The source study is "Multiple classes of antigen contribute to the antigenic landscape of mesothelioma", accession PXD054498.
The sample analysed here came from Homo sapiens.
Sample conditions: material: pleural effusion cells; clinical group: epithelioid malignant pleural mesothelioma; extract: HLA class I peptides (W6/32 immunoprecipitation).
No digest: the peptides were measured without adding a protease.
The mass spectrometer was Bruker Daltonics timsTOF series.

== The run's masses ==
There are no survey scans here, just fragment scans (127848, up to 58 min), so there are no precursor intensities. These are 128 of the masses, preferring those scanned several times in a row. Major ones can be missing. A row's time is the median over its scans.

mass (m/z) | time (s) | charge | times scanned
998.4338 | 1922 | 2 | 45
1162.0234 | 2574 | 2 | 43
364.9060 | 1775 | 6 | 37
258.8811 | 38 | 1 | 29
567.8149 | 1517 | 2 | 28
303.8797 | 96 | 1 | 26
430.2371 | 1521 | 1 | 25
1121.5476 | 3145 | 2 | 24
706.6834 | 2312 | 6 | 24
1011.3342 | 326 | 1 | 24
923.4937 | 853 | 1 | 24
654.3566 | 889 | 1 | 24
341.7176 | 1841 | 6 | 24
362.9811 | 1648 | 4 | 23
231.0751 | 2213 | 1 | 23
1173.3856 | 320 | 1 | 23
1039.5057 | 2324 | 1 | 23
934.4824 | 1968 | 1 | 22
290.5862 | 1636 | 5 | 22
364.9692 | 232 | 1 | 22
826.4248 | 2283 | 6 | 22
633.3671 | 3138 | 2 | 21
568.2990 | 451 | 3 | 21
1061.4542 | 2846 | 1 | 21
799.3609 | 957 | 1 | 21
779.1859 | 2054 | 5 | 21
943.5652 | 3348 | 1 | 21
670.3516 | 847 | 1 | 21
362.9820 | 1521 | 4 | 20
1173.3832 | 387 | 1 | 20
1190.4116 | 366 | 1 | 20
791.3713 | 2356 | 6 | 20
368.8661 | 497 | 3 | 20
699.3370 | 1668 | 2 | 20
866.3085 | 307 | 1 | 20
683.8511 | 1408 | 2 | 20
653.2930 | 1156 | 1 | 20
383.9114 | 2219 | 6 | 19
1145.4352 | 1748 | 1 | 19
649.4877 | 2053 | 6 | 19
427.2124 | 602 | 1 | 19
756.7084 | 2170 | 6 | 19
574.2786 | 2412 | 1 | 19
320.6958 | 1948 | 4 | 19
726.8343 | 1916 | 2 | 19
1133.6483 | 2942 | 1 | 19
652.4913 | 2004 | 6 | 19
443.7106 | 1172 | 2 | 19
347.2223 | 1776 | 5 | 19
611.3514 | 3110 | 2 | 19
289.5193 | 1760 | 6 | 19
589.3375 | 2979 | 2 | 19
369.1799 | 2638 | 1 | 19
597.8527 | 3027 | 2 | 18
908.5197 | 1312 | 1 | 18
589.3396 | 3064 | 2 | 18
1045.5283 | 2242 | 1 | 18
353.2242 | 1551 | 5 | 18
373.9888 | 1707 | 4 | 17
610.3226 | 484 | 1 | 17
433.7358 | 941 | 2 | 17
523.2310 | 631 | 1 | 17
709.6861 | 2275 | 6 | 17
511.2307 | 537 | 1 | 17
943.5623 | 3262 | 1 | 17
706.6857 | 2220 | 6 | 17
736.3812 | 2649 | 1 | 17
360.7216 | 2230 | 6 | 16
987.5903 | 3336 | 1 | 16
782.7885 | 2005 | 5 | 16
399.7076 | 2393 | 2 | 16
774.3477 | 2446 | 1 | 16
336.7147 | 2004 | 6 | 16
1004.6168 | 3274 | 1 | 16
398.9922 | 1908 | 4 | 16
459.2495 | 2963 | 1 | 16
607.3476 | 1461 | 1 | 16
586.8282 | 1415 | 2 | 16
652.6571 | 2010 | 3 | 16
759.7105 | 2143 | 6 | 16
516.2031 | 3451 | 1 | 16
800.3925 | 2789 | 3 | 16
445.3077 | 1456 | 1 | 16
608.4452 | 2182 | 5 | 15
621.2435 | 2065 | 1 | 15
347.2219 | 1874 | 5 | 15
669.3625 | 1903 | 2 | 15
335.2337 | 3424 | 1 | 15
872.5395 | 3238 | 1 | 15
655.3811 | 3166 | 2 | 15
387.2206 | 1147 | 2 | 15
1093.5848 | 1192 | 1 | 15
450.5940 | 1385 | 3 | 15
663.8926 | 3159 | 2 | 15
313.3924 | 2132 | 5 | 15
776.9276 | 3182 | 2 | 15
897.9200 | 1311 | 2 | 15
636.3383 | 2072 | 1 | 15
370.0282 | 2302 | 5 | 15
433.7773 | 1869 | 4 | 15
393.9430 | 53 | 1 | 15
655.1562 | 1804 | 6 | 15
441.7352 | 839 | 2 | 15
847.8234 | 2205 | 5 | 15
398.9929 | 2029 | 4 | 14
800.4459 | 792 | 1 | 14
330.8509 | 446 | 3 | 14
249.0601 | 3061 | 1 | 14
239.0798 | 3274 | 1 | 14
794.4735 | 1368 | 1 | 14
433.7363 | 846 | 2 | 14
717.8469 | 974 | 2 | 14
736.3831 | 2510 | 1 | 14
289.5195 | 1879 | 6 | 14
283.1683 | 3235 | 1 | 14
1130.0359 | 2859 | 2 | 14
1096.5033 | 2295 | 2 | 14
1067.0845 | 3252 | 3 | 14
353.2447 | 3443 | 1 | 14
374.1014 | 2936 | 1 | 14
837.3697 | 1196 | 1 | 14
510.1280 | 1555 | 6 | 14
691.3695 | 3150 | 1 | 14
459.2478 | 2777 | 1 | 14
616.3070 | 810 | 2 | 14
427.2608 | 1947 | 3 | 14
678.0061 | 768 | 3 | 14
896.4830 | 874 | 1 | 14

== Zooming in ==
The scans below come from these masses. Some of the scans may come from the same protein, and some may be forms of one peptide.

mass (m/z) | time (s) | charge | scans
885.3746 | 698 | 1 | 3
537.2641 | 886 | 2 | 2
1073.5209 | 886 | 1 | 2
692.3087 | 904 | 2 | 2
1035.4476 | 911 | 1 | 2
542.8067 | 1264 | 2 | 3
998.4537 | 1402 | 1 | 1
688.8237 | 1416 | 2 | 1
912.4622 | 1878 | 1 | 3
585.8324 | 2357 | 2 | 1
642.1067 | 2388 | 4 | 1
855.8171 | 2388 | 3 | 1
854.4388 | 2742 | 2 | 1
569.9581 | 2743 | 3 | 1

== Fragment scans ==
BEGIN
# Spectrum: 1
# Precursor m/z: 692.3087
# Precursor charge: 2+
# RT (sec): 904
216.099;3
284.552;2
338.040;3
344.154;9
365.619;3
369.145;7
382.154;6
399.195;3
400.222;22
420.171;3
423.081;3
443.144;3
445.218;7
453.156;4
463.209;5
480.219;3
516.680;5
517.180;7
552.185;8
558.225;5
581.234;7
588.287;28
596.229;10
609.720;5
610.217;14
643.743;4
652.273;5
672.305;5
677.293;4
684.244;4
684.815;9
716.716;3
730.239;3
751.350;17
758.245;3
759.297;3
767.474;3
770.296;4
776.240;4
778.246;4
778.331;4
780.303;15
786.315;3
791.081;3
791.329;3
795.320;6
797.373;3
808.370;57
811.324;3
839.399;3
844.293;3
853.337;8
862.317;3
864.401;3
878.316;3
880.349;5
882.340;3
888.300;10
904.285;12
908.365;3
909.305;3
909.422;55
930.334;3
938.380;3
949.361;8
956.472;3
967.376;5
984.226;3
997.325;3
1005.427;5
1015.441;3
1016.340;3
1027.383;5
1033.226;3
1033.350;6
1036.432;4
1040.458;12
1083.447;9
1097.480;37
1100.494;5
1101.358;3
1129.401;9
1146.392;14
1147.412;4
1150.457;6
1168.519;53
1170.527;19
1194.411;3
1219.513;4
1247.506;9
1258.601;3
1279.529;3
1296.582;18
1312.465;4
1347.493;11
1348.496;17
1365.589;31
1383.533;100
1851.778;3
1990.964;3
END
Annotation:
808.370 → y_7
909.422 → y_8
1168.519 → y_11
1097.480 → y_10
588.287 → y_5
400.222 → y_3
1296.582 → y_12
751.350 → y_6
1040.458 → y_9
344.154 → b_4
853.337 → b_9
558.225 → b_6-18
1219.513 → b_12-18
216.099 → b_2
1279.529 → y_12-17
Ranking:
1. SQAGMTGYGMPRQ, confident, 99%

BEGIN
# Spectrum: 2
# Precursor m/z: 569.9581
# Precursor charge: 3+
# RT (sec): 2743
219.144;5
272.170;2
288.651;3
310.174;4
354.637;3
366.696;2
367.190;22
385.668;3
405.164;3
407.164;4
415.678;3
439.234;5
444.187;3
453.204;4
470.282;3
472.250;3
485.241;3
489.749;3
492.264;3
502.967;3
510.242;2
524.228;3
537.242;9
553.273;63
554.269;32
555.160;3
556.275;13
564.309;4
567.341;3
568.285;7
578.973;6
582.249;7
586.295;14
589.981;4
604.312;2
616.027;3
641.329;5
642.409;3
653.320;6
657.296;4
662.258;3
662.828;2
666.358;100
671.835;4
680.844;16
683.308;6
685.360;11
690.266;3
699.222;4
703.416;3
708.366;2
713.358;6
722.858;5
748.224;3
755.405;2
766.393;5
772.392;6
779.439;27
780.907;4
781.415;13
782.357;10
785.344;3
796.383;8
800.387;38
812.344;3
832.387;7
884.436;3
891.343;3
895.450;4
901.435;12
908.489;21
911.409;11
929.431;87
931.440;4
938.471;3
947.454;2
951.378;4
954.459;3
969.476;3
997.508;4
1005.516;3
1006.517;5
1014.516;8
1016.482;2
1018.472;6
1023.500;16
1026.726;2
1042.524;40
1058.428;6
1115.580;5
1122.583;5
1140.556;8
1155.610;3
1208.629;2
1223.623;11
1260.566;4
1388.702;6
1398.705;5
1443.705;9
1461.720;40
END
Annotation:
666.358 → y_5
929.431 → b_8
553.273 → y_4
1042.524 → b_9
1461.720 → y_12
800.387 → b_7
554.269 → y_4 13C
779.439 → y_6
367.190 → y_3
908.489 → y_7
1023.500 → y_8
680.844 → y_11^2
586.295 → b_5
901.435 → a_8
685.360 → b_6
911.409 → b_8-18
1223.623 → y_10
782.357 → b_7-18
1443.705 → y_12-18
1014.516 → a_9
568.285 → b_5-18
772.392 → b_13-18^2
439.234 → internal VTHT
219.144 → a_2
1006.517 → y_8-17
722.858 → y_12-17^2
1122.583 → y_9
1398.705 → b_12
453.204 → internal HTVD
310.174 → y_2
407.164 → internal WGY
671.835 → y_11-18^2
780.907 → y_13^2
1155.610 → b_10
485.241 → b_4
1005.516 → y_8-18
Ranking:
1. FVTHTVDELLWGYK, confident, 99%

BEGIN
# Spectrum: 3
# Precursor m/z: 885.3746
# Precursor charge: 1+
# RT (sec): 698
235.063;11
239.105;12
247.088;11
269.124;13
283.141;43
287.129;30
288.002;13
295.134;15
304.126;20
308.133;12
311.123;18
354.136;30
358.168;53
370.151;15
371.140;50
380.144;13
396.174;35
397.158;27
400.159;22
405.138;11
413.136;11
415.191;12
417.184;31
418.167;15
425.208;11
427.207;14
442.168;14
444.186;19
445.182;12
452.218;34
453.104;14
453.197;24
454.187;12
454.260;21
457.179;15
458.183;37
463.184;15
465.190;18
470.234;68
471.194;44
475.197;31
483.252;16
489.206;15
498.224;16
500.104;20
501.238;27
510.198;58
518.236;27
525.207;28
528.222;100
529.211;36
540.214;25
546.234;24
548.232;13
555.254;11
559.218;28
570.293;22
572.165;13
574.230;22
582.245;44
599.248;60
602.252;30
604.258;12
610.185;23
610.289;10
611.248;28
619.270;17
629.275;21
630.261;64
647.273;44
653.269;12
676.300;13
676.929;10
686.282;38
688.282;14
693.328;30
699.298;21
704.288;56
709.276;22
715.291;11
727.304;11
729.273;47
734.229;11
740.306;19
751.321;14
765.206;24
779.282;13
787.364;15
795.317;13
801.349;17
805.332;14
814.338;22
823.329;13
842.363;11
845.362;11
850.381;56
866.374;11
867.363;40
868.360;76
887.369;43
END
Annotation:
528.222 → y_5
868.360 → precursor-17
630.261 → b_7-17
599.248 → y_6
510.198 → y_5-18
704.288 → b_8
358.168 → b_4
471.194 → y_4
647.273 → b_7
867.363 → precursor-18
686.282 → b_8-18
529.211 → b_6-17
287.129 → b_3
518.236 → a_6
546.234 → b_6
453.197 → y_4-18
814.338 → y_8
709.276 → y_7-18
629.275 → b_7-18
676.300 → a_8
239.105 → y_2
415.191 → b_5
727.304 → y_7
Ranking:
1. ASQAGMTGY, confident, 99%

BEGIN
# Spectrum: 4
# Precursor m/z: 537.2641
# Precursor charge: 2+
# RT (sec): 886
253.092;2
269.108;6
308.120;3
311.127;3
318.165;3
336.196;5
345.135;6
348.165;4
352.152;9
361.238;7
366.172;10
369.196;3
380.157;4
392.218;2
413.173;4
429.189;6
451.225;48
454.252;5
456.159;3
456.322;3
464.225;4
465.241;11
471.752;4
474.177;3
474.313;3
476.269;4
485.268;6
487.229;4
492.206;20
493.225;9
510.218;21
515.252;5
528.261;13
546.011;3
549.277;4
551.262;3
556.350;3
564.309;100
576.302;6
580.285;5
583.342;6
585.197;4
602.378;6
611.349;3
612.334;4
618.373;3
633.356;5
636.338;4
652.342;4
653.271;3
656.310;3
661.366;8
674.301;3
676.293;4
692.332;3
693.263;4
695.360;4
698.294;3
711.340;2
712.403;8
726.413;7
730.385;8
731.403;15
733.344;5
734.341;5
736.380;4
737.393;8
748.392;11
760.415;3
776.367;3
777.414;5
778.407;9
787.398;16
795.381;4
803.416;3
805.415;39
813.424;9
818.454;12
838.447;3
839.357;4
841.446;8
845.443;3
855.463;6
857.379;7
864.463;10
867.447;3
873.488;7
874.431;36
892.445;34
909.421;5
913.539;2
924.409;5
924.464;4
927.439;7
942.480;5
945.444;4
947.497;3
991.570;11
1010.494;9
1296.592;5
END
Annotation:
564.309 → b_5
451.225 → b_4
805.415 → b_8
874.431 → b_9-18
892.445 → b_9
510.218 → y_5
492.206 → y_5-18
787.398 → b_8-18
528.261 → precursor-18^2
748.392 → b_7
465.241 → internal VHDI
366.172 → internal HDI
661.366 → b_6
730.385 → b_7-18
857.379 → y_8-18
269.108 → y_2
429.189 → y_8-18^2
777.414 → a_8
336.196 → b_3
413.173 → y_4
308.120 → y_3-18
253.092 → internal HD
Ranking:
1. VVHDIPSGSY, confident, 99%

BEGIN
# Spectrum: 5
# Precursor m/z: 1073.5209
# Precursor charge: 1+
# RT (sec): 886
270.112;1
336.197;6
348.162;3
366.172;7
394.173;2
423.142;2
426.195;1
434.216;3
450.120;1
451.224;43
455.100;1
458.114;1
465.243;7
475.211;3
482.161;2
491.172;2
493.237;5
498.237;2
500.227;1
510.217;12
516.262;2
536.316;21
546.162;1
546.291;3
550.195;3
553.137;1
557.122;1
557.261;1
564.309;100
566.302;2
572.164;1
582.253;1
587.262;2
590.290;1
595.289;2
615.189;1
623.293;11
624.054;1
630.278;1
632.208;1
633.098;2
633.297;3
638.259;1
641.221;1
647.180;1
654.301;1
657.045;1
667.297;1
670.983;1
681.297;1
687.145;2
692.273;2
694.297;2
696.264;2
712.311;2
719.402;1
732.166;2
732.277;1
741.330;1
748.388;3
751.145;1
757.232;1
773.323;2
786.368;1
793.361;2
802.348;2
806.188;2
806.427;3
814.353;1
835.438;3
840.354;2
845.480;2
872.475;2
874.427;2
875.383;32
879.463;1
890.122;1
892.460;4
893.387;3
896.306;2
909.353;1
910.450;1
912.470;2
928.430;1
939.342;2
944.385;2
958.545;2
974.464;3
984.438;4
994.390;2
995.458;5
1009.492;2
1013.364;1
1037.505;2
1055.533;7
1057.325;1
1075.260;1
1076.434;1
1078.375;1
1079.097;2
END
The same neutral mass as scan 4, at another charge and at about the same time. The peaks in common include scan 4's b_3, b_4, b_5, b_7, b_9 and y_5.
Annotation:
564.309 → b_5
451.224 → b_4
875.383 → y_8
536.316 → a_5
510.217 → y_5
623.293 → y_6
1055.533 → precursor-18
465.243 → internal VHDI
366.172 → internal HDI
336.197 → b_3
892.460 → b_9
748.388 → b_7
546.291 → b_5-18
974.464 → y_9
874.427 → b_9-18
Ranking:
1. VVHDIPSGSY, confident, 99%

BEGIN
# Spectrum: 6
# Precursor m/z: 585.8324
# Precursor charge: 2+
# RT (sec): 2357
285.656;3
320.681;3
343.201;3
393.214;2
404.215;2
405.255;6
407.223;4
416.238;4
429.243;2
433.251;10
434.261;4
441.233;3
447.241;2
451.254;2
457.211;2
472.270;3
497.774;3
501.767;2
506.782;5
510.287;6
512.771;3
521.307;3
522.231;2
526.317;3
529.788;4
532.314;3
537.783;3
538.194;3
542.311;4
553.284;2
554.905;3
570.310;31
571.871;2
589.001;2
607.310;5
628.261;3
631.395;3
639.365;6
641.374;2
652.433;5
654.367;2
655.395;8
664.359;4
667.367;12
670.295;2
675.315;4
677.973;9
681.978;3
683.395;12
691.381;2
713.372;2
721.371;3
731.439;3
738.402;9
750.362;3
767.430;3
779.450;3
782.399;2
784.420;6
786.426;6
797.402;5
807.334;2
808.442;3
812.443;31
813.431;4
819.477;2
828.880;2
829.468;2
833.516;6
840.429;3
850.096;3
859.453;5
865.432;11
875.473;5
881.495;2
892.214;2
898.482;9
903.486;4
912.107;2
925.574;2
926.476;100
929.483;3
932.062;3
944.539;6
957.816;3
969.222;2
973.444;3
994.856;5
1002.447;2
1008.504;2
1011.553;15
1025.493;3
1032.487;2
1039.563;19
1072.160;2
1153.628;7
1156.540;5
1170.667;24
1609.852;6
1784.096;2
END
Annotation:
926.476 → b_7
570.310 → b_4
812.443 → b_6
1170.667 → precursor
1039.563 → b_8
1011.553 → a_8
683.395 → b_5
433.251 → b_3
738.402 → y_6
898.482 → a_7
655.395 → a_5
405.255 → a_3
434.261 → b_3 13C
542.311 → a_4
721.371 → y_6-17
285.656 → b_4^2
553.284 → b_4-17
Ranking:
1. RYIHLENLL, confident, 99%

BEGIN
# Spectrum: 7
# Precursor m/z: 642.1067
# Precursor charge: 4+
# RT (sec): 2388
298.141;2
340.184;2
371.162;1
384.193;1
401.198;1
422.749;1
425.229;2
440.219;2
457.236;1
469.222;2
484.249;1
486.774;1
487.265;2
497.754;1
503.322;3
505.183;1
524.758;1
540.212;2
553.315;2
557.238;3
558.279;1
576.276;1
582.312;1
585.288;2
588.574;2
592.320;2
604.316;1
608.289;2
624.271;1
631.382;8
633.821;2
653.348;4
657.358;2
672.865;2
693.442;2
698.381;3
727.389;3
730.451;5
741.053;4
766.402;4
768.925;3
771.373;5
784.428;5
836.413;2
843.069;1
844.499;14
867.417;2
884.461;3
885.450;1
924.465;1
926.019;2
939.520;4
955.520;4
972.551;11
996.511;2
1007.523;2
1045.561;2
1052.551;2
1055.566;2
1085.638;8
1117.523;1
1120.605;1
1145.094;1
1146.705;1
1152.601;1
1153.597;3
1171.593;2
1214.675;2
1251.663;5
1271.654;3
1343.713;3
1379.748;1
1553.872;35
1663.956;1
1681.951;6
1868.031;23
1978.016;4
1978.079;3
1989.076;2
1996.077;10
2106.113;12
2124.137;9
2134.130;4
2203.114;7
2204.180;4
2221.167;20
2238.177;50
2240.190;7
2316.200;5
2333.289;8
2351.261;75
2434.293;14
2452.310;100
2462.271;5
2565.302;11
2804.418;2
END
Annotation:
2452.310 → y_20
2351.261 → y_19
2238.177 → y_18
1553.872 → y_13
1868.031 → y_15
2221.167 → y_18-17
844.499 → y_7
2434.293 → y_20-18
2106.113 → y_17-18
972.551 → y_8
1996.077 → y_16
2124.137 → y_17
2333.289 → y_19-18
631.382 → y_5
1085.638 → y_9
1681.951 → y_14
730.451 → y_6
784.428 → y_19^3
955.520 → y_8-17
1978.079 → y_16-18
768.925 → y_13-17^2
557.238 → internal NQQW
884.461 → b_7
698.381 → b_6
1343.713 → y_11
503.322 → y_4
340.184 → internal PIE
425.229 → b_4-17
1214.675 → y_10
867.417 → b_7-17
469.222 → internal PIEE
588.574 → y_19^4
582.312 → internal PIEEL
457.236 → internal TINQ
484.249 → internal INQQ
371.162 → internal NQQ
1663.956 → y_14-18
422.749 → y_7^2
486.774 → y_8^2
885.450 → b_7 13C
Ranking:
1. ITINQQWKPIEELQNVQRVTK, confident, 99%

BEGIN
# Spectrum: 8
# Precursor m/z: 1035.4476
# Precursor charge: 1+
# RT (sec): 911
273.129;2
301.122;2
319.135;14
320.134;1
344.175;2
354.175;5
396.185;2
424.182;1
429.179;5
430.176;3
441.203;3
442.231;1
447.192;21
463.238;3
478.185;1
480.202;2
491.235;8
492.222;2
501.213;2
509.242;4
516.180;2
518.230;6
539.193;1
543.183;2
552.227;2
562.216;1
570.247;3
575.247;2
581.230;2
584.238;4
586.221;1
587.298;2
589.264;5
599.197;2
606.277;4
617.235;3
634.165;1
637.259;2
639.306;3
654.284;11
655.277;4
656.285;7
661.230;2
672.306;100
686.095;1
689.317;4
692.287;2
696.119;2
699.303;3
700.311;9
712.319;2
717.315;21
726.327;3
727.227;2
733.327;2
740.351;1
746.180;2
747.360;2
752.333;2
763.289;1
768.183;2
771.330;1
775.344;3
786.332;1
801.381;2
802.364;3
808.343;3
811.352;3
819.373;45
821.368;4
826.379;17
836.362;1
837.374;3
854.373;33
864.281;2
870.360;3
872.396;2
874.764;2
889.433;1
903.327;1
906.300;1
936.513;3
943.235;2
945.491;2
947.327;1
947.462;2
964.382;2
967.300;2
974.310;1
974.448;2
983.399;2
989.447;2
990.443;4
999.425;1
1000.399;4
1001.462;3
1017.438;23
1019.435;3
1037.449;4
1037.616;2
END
Annotation:
672.306 → y_6
819.373 → y_7
854.373 → b_8
1017.438 → precursor-18
447.192 → y_3
717.315 → b_7
826.379 → a_8
319.135 → y_2
700.311 → b_7-17
491.235 → internal PGAQH
518.230 → b_5
429.179 → y_3-18
354.175 → internal PGAQ
589.264 → b_6
655.277 → y_6-17
689.317 → a_7
430.176 → y_3-18 13C
802.364 → y_7-17
699.303 → b_7-18
837.374 → b_8-17
501.213 → y_4-17
575.247 → y_5
301.122 → y_2-18
836.362 → b_8-18
320.134 → y_2 13C
Ranking:
1. SEFPGAQHY, confident, 99%

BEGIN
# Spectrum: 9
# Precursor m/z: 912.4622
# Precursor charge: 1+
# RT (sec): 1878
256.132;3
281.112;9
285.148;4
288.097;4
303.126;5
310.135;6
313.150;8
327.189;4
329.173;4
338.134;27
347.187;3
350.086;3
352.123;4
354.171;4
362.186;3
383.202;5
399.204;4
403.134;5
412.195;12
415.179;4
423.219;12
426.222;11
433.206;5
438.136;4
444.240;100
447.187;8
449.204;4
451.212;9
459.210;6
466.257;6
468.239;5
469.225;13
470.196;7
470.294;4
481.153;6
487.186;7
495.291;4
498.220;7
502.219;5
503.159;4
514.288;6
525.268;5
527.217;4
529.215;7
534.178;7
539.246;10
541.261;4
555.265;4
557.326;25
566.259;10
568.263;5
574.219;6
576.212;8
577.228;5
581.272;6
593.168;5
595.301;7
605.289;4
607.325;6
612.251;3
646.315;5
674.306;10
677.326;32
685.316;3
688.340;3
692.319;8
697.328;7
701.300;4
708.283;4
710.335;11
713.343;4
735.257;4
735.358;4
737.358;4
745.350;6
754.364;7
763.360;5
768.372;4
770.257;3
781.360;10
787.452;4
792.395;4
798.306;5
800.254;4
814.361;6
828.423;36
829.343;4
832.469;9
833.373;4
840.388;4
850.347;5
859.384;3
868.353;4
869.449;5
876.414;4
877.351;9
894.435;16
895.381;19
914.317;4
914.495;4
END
Annotation:
444.240 → y_5
557.326 → y_6
894.435 → precursor-18
469.225 → b_4
426.222 → y_5-18
710.335 → b_7
566.259 → b_5
781.360 → b_8
451.212 → b_4-18
692.319 → b_7-18
313.150 → internal PGSA
763.360 → b_8-18
329.173 → y_4-18
605.289 → b_6-18
347.187 → y_4
Ranking:
1. EPELPGSAL, confident, 99%

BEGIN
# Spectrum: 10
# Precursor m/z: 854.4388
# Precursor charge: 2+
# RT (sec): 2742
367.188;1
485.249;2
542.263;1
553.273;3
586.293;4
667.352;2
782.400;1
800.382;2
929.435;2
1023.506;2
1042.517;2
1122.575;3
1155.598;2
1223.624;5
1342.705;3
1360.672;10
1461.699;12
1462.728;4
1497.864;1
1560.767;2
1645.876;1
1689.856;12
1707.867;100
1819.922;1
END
Same neutral mass as scan 2, at another charge and at about the same time. The peaks in common include that scan's b_9, b_10, y_3, y_4, y_8, y_9, y_10 and y_12.
Annotation:
1707.867 → precursor
1461.699 → y_12
1360.672 → y_11
1223.624 → y_10
586.293 → b_5
553.273 → y_4
1122.575 → y_9
1342.705 → y_11-18
667.352 → b_6-18
929.435 → b_8
485.249 → b_4
1042.517 → b_9
1155.598 → b_10
1560.767 → y_13
1023.506 → y_8
800.382 → b_7
367.188 → y_3
Ranking:
1. FVTHTVDELLWGYK, confident, 99%

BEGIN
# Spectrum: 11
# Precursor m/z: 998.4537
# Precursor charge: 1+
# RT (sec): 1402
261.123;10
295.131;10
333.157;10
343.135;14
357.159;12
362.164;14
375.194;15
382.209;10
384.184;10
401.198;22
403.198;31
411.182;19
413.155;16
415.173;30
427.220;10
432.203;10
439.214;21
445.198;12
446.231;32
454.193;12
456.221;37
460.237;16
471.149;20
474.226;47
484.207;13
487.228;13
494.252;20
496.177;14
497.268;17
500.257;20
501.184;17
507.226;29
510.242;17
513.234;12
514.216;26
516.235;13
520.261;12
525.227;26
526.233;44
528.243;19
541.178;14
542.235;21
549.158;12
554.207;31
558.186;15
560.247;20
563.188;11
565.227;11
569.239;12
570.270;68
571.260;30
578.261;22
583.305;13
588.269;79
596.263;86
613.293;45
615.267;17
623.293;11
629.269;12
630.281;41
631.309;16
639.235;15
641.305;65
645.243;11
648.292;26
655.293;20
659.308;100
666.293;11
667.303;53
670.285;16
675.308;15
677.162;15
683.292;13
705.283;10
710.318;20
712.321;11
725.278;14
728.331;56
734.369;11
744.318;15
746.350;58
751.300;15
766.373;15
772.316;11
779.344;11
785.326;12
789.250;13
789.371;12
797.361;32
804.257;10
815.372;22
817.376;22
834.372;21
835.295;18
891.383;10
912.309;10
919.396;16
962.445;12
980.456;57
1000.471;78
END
Annotation:
659.308 → b_8
596.263 → y_7
588.269 → b_7
570.270 → b_7-18
641.305 → b_8-18
746.350 → b_9
980.456 → precursor-18
728.331 → b_9-18
667.303 → y_8
474.226 → b_5
456.221 → b_5-18
403.198 → b_4
507.226 → y_6-18
525.227 → y_6
815.372 → b_10-18
578.261 → y_7-18
411.182 → y_4
631.309 → a_8
766.373 → y_9
513.234 → b_6-18
Ranking:
1. MTVAAGGASSF, confident, 99%

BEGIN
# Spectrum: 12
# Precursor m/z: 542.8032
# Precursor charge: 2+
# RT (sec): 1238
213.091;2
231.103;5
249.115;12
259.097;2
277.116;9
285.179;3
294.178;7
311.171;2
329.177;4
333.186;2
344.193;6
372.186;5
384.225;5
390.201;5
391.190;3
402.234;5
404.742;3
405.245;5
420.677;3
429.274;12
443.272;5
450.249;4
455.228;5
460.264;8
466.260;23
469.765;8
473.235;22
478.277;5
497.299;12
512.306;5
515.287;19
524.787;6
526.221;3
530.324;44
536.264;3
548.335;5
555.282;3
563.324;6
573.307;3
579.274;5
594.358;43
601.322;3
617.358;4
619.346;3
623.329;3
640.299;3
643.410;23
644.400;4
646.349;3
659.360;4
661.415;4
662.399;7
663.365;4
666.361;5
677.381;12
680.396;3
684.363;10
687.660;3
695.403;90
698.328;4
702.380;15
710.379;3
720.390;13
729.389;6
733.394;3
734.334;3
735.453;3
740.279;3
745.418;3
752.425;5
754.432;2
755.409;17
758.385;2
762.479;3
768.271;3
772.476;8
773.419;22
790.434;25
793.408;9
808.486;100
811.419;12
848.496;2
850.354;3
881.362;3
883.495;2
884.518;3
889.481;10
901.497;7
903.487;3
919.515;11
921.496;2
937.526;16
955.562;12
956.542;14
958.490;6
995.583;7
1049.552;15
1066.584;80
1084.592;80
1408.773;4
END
Annotation:
808.486 → y_7
695.403 → y_6
1084.592 → precursor
594.358 → y_5
466.260 → y_4
773.419 → b_7-18
473.235 → b_4-18
937.526 → y_8-18
702.380 → b_6-18
720.390 → b_6
249.115 → a_2
429.274 → internal KTAK
955.562 → y_8
677.381 → y_6-18
919.515 → b_8
277.116 → b_2
460.264 → b_8^2
469.765 → y_8-17^2
294.178 → y_2
901.497 → b_8-18
478.277 → y_8^2
372.186 → b_3-18
402.234 → internal TKTA
390.201 → b_3
601.322 → b_5-18
619.346 → b_5
404.742 → y_7^2
Ranking:
1. EFLTKTAKF, confident, 99%
Apparently also in the isolation window: KFIDTTSKF (2+, m/z 543.79): y_6 698.328, b_7 793.408, y_7 811.419, b_8 921.496, y_8 958.490

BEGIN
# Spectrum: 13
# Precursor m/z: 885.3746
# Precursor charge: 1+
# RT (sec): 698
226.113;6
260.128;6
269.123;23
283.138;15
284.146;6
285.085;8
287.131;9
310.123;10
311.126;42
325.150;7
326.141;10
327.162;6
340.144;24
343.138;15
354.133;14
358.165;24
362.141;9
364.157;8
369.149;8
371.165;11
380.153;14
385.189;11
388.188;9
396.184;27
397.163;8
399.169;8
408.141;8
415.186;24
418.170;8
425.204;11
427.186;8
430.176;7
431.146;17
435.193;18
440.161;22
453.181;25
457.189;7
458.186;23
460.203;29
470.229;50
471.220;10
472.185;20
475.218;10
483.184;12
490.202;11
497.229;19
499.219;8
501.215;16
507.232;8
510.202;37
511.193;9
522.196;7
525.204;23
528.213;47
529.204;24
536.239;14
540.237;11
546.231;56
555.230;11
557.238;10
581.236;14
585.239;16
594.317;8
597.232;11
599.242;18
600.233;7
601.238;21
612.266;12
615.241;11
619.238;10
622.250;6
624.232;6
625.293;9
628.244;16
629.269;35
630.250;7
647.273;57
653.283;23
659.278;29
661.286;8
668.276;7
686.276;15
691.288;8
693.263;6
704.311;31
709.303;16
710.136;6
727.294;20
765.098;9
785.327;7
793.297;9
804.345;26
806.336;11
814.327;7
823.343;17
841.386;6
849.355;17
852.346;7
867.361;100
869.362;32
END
Same precursor as scan 3 and at about the same time. Shared peaks include scan 3's b_4, b_5, b_6, b_7, y_5, y_6, y_7 and y_8.
Annotation:
867.361 → precursor-18
647.273 → b_7
546.231 → b_6
528.213 → y_5
510.202 → y_5-18
629.269 → b_7-18
704.311 → b_8
453.181 → y_4-18
415.186 → b_5
358.165 → b_4
529.204 → b_6-17
340.144 → y_3
727.294 → y_7
599.242 → y_6
709.303 → y_7-18
686.276 → b_8-18
581.236 → y_6-18
287.131 → b_3
630.250 → b_7-17
814.327 → y_8
Ranking:
1. ASQAGMTGY, confident, 99%

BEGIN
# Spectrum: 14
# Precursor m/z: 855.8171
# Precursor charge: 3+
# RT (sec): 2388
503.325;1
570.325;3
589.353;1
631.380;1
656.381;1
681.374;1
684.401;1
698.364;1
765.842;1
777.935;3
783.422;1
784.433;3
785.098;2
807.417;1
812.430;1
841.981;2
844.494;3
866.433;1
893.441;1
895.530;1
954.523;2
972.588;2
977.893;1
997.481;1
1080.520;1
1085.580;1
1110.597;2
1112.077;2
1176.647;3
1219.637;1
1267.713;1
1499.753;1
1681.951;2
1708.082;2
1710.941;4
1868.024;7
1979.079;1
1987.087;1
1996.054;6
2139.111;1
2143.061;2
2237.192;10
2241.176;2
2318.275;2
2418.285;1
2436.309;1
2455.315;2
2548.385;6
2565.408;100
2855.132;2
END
Same neutral mass as scan 7, in a different charge state and at about the same time. Shared peaks include that scan's y_4, y_5, y_7, y_14, y_15, y_16 and y_19^3.
Annotation:
2565.408 → precursor
1868.024 → y_15
1996.054 → y_16
844.494 → y_7
784.433 → y_19^3
570.325 → b_5
2318.275 → b_19
1681.951 → y_14
954.523 → y_8-18
1110.597 → y_18-18^2
972.588 → y_8
866.433 → b_7-18
631.380 → y_5
698.364 → b_6
503.325 → y_4
1979.079 → y_16-17
681.374 → b_6-17
Ranking:
1. ITINQQWKPIEELQNVQRVTK, probable, 90%

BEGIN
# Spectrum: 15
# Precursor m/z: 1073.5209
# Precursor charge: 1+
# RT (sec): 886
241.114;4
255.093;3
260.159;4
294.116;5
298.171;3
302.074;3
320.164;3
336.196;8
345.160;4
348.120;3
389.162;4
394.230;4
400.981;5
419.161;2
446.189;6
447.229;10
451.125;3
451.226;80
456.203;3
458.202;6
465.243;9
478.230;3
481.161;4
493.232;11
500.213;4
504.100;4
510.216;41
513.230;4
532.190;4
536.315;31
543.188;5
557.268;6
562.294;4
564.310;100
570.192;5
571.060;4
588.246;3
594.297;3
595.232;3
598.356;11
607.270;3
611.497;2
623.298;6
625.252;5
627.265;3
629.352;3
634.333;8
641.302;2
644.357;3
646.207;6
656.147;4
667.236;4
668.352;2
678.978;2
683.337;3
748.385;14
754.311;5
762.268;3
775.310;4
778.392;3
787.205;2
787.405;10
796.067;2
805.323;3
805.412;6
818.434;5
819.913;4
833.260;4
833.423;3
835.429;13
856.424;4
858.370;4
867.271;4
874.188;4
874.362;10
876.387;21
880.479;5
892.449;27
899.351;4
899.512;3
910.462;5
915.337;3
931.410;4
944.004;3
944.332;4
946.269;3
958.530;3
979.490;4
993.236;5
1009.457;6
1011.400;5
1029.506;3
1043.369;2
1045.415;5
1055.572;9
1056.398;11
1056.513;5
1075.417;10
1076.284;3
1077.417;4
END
Same precursor as scan 5 and at about the same time. Recurring here: that scan's b_3, b_4, b_5, b_7, b_9, y_5 and y_6.
Annotation:
564.310 → b_5
451.226 → b_4
510.216 → y_5
536.315 → a_5
892.449 → b_9
748.385 → b_7
787.405 → b_8-18
465.243 → internal VHDI
336.196 → b_3
805.412 → b_8
623.298 → y_6
298.171 → internal IPS
Ranking:
1. VVHDIPSGSY, confident, 99%

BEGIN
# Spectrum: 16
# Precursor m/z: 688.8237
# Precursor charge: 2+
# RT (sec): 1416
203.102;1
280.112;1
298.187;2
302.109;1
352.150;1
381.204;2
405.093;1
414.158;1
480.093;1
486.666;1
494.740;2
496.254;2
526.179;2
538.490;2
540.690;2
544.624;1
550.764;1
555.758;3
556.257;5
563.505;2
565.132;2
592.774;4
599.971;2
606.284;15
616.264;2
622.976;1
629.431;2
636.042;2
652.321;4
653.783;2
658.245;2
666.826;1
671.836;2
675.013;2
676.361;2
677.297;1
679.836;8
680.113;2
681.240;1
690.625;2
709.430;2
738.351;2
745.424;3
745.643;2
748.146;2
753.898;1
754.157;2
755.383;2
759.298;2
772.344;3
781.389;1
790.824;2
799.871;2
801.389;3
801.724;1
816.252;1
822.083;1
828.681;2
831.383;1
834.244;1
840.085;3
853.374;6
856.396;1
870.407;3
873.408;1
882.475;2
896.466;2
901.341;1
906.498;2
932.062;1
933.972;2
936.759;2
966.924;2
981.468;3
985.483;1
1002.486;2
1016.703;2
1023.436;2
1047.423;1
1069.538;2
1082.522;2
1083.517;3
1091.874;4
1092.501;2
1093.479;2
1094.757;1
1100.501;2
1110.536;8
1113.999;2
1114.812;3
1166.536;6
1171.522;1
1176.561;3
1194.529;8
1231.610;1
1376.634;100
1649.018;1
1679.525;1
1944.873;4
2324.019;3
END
Annotation:
1376.634 → precursor
606.284 → b_10^2
1110.536 → b_9
1194.529 → b_10-17
853.374 → b_7
1176.561 → y_9
555.758 → b_9^2
981.468 → b_8
1082.522 → a_9
1092.501 → b_9-18
738.351 → b_6
1093.479 → b_9-17
873.408 → y_7
Ranking:
1. AERFFSDKETF, confident, 99%

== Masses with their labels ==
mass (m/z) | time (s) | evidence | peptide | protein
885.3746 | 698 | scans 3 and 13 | ASQAGMTGY | TAGLN2 (or a close relative)
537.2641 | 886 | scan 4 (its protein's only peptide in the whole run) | VVHDIPSGSY | EMC7 (rests on one peptide)
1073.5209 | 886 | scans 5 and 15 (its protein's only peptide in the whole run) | VVHDIPSGSY | EMC7 (rests on one peptide)
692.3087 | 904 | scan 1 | SQAGMTGYGMPRQ | TAGLN2 (or a close relative)
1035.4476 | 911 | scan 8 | SEFPGAQHY | ADPGK
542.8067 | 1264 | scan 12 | EFLTKTAKF | PPP4R3A (or a close relative)
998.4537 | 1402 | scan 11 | MTVAAGGASSF | NMES1
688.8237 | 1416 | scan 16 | AERFFSDKETF | ADPGK
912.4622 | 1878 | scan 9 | EPELPGSAL | ADPGK
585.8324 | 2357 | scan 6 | RYIHLENLL | SMU1
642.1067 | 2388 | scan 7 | ITINQQWKPIEELQNVQRVTK | NMES1
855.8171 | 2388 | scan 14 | ITINQQWKPIEELQNVQRVTK | NMES1
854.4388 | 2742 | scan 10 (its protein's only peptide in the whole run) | FVTHTVDELLWGYK | SCARB2 (rests on one peptide)
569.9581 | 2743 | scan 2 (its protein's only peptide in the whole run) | FVTHTVDELLWGYK | SCARB2 (rests on one peptide)

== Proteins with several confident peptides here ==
- Scans 1, 3 and 13: 2 peptides of Transgelin-2 (TAGLN2, P37802). These scans cover residues 184-197 of its 199 residues. Each could also come from a close relative.
- Scans 7, 11 and 14: 2 peptides of Normal mucosa of esophagus-specific gene 1 protein (NMES1, Q9C002). These scans cover residues 20-30 and 63-83 of its 83 residues.
- Scans 8, 9 and 16: 3 peptides of ADP-dependent glucokinase (ADPGK, Q9BRR6). These scans cover residues 24-32, 129-139 and 147-155 of its 497 residues.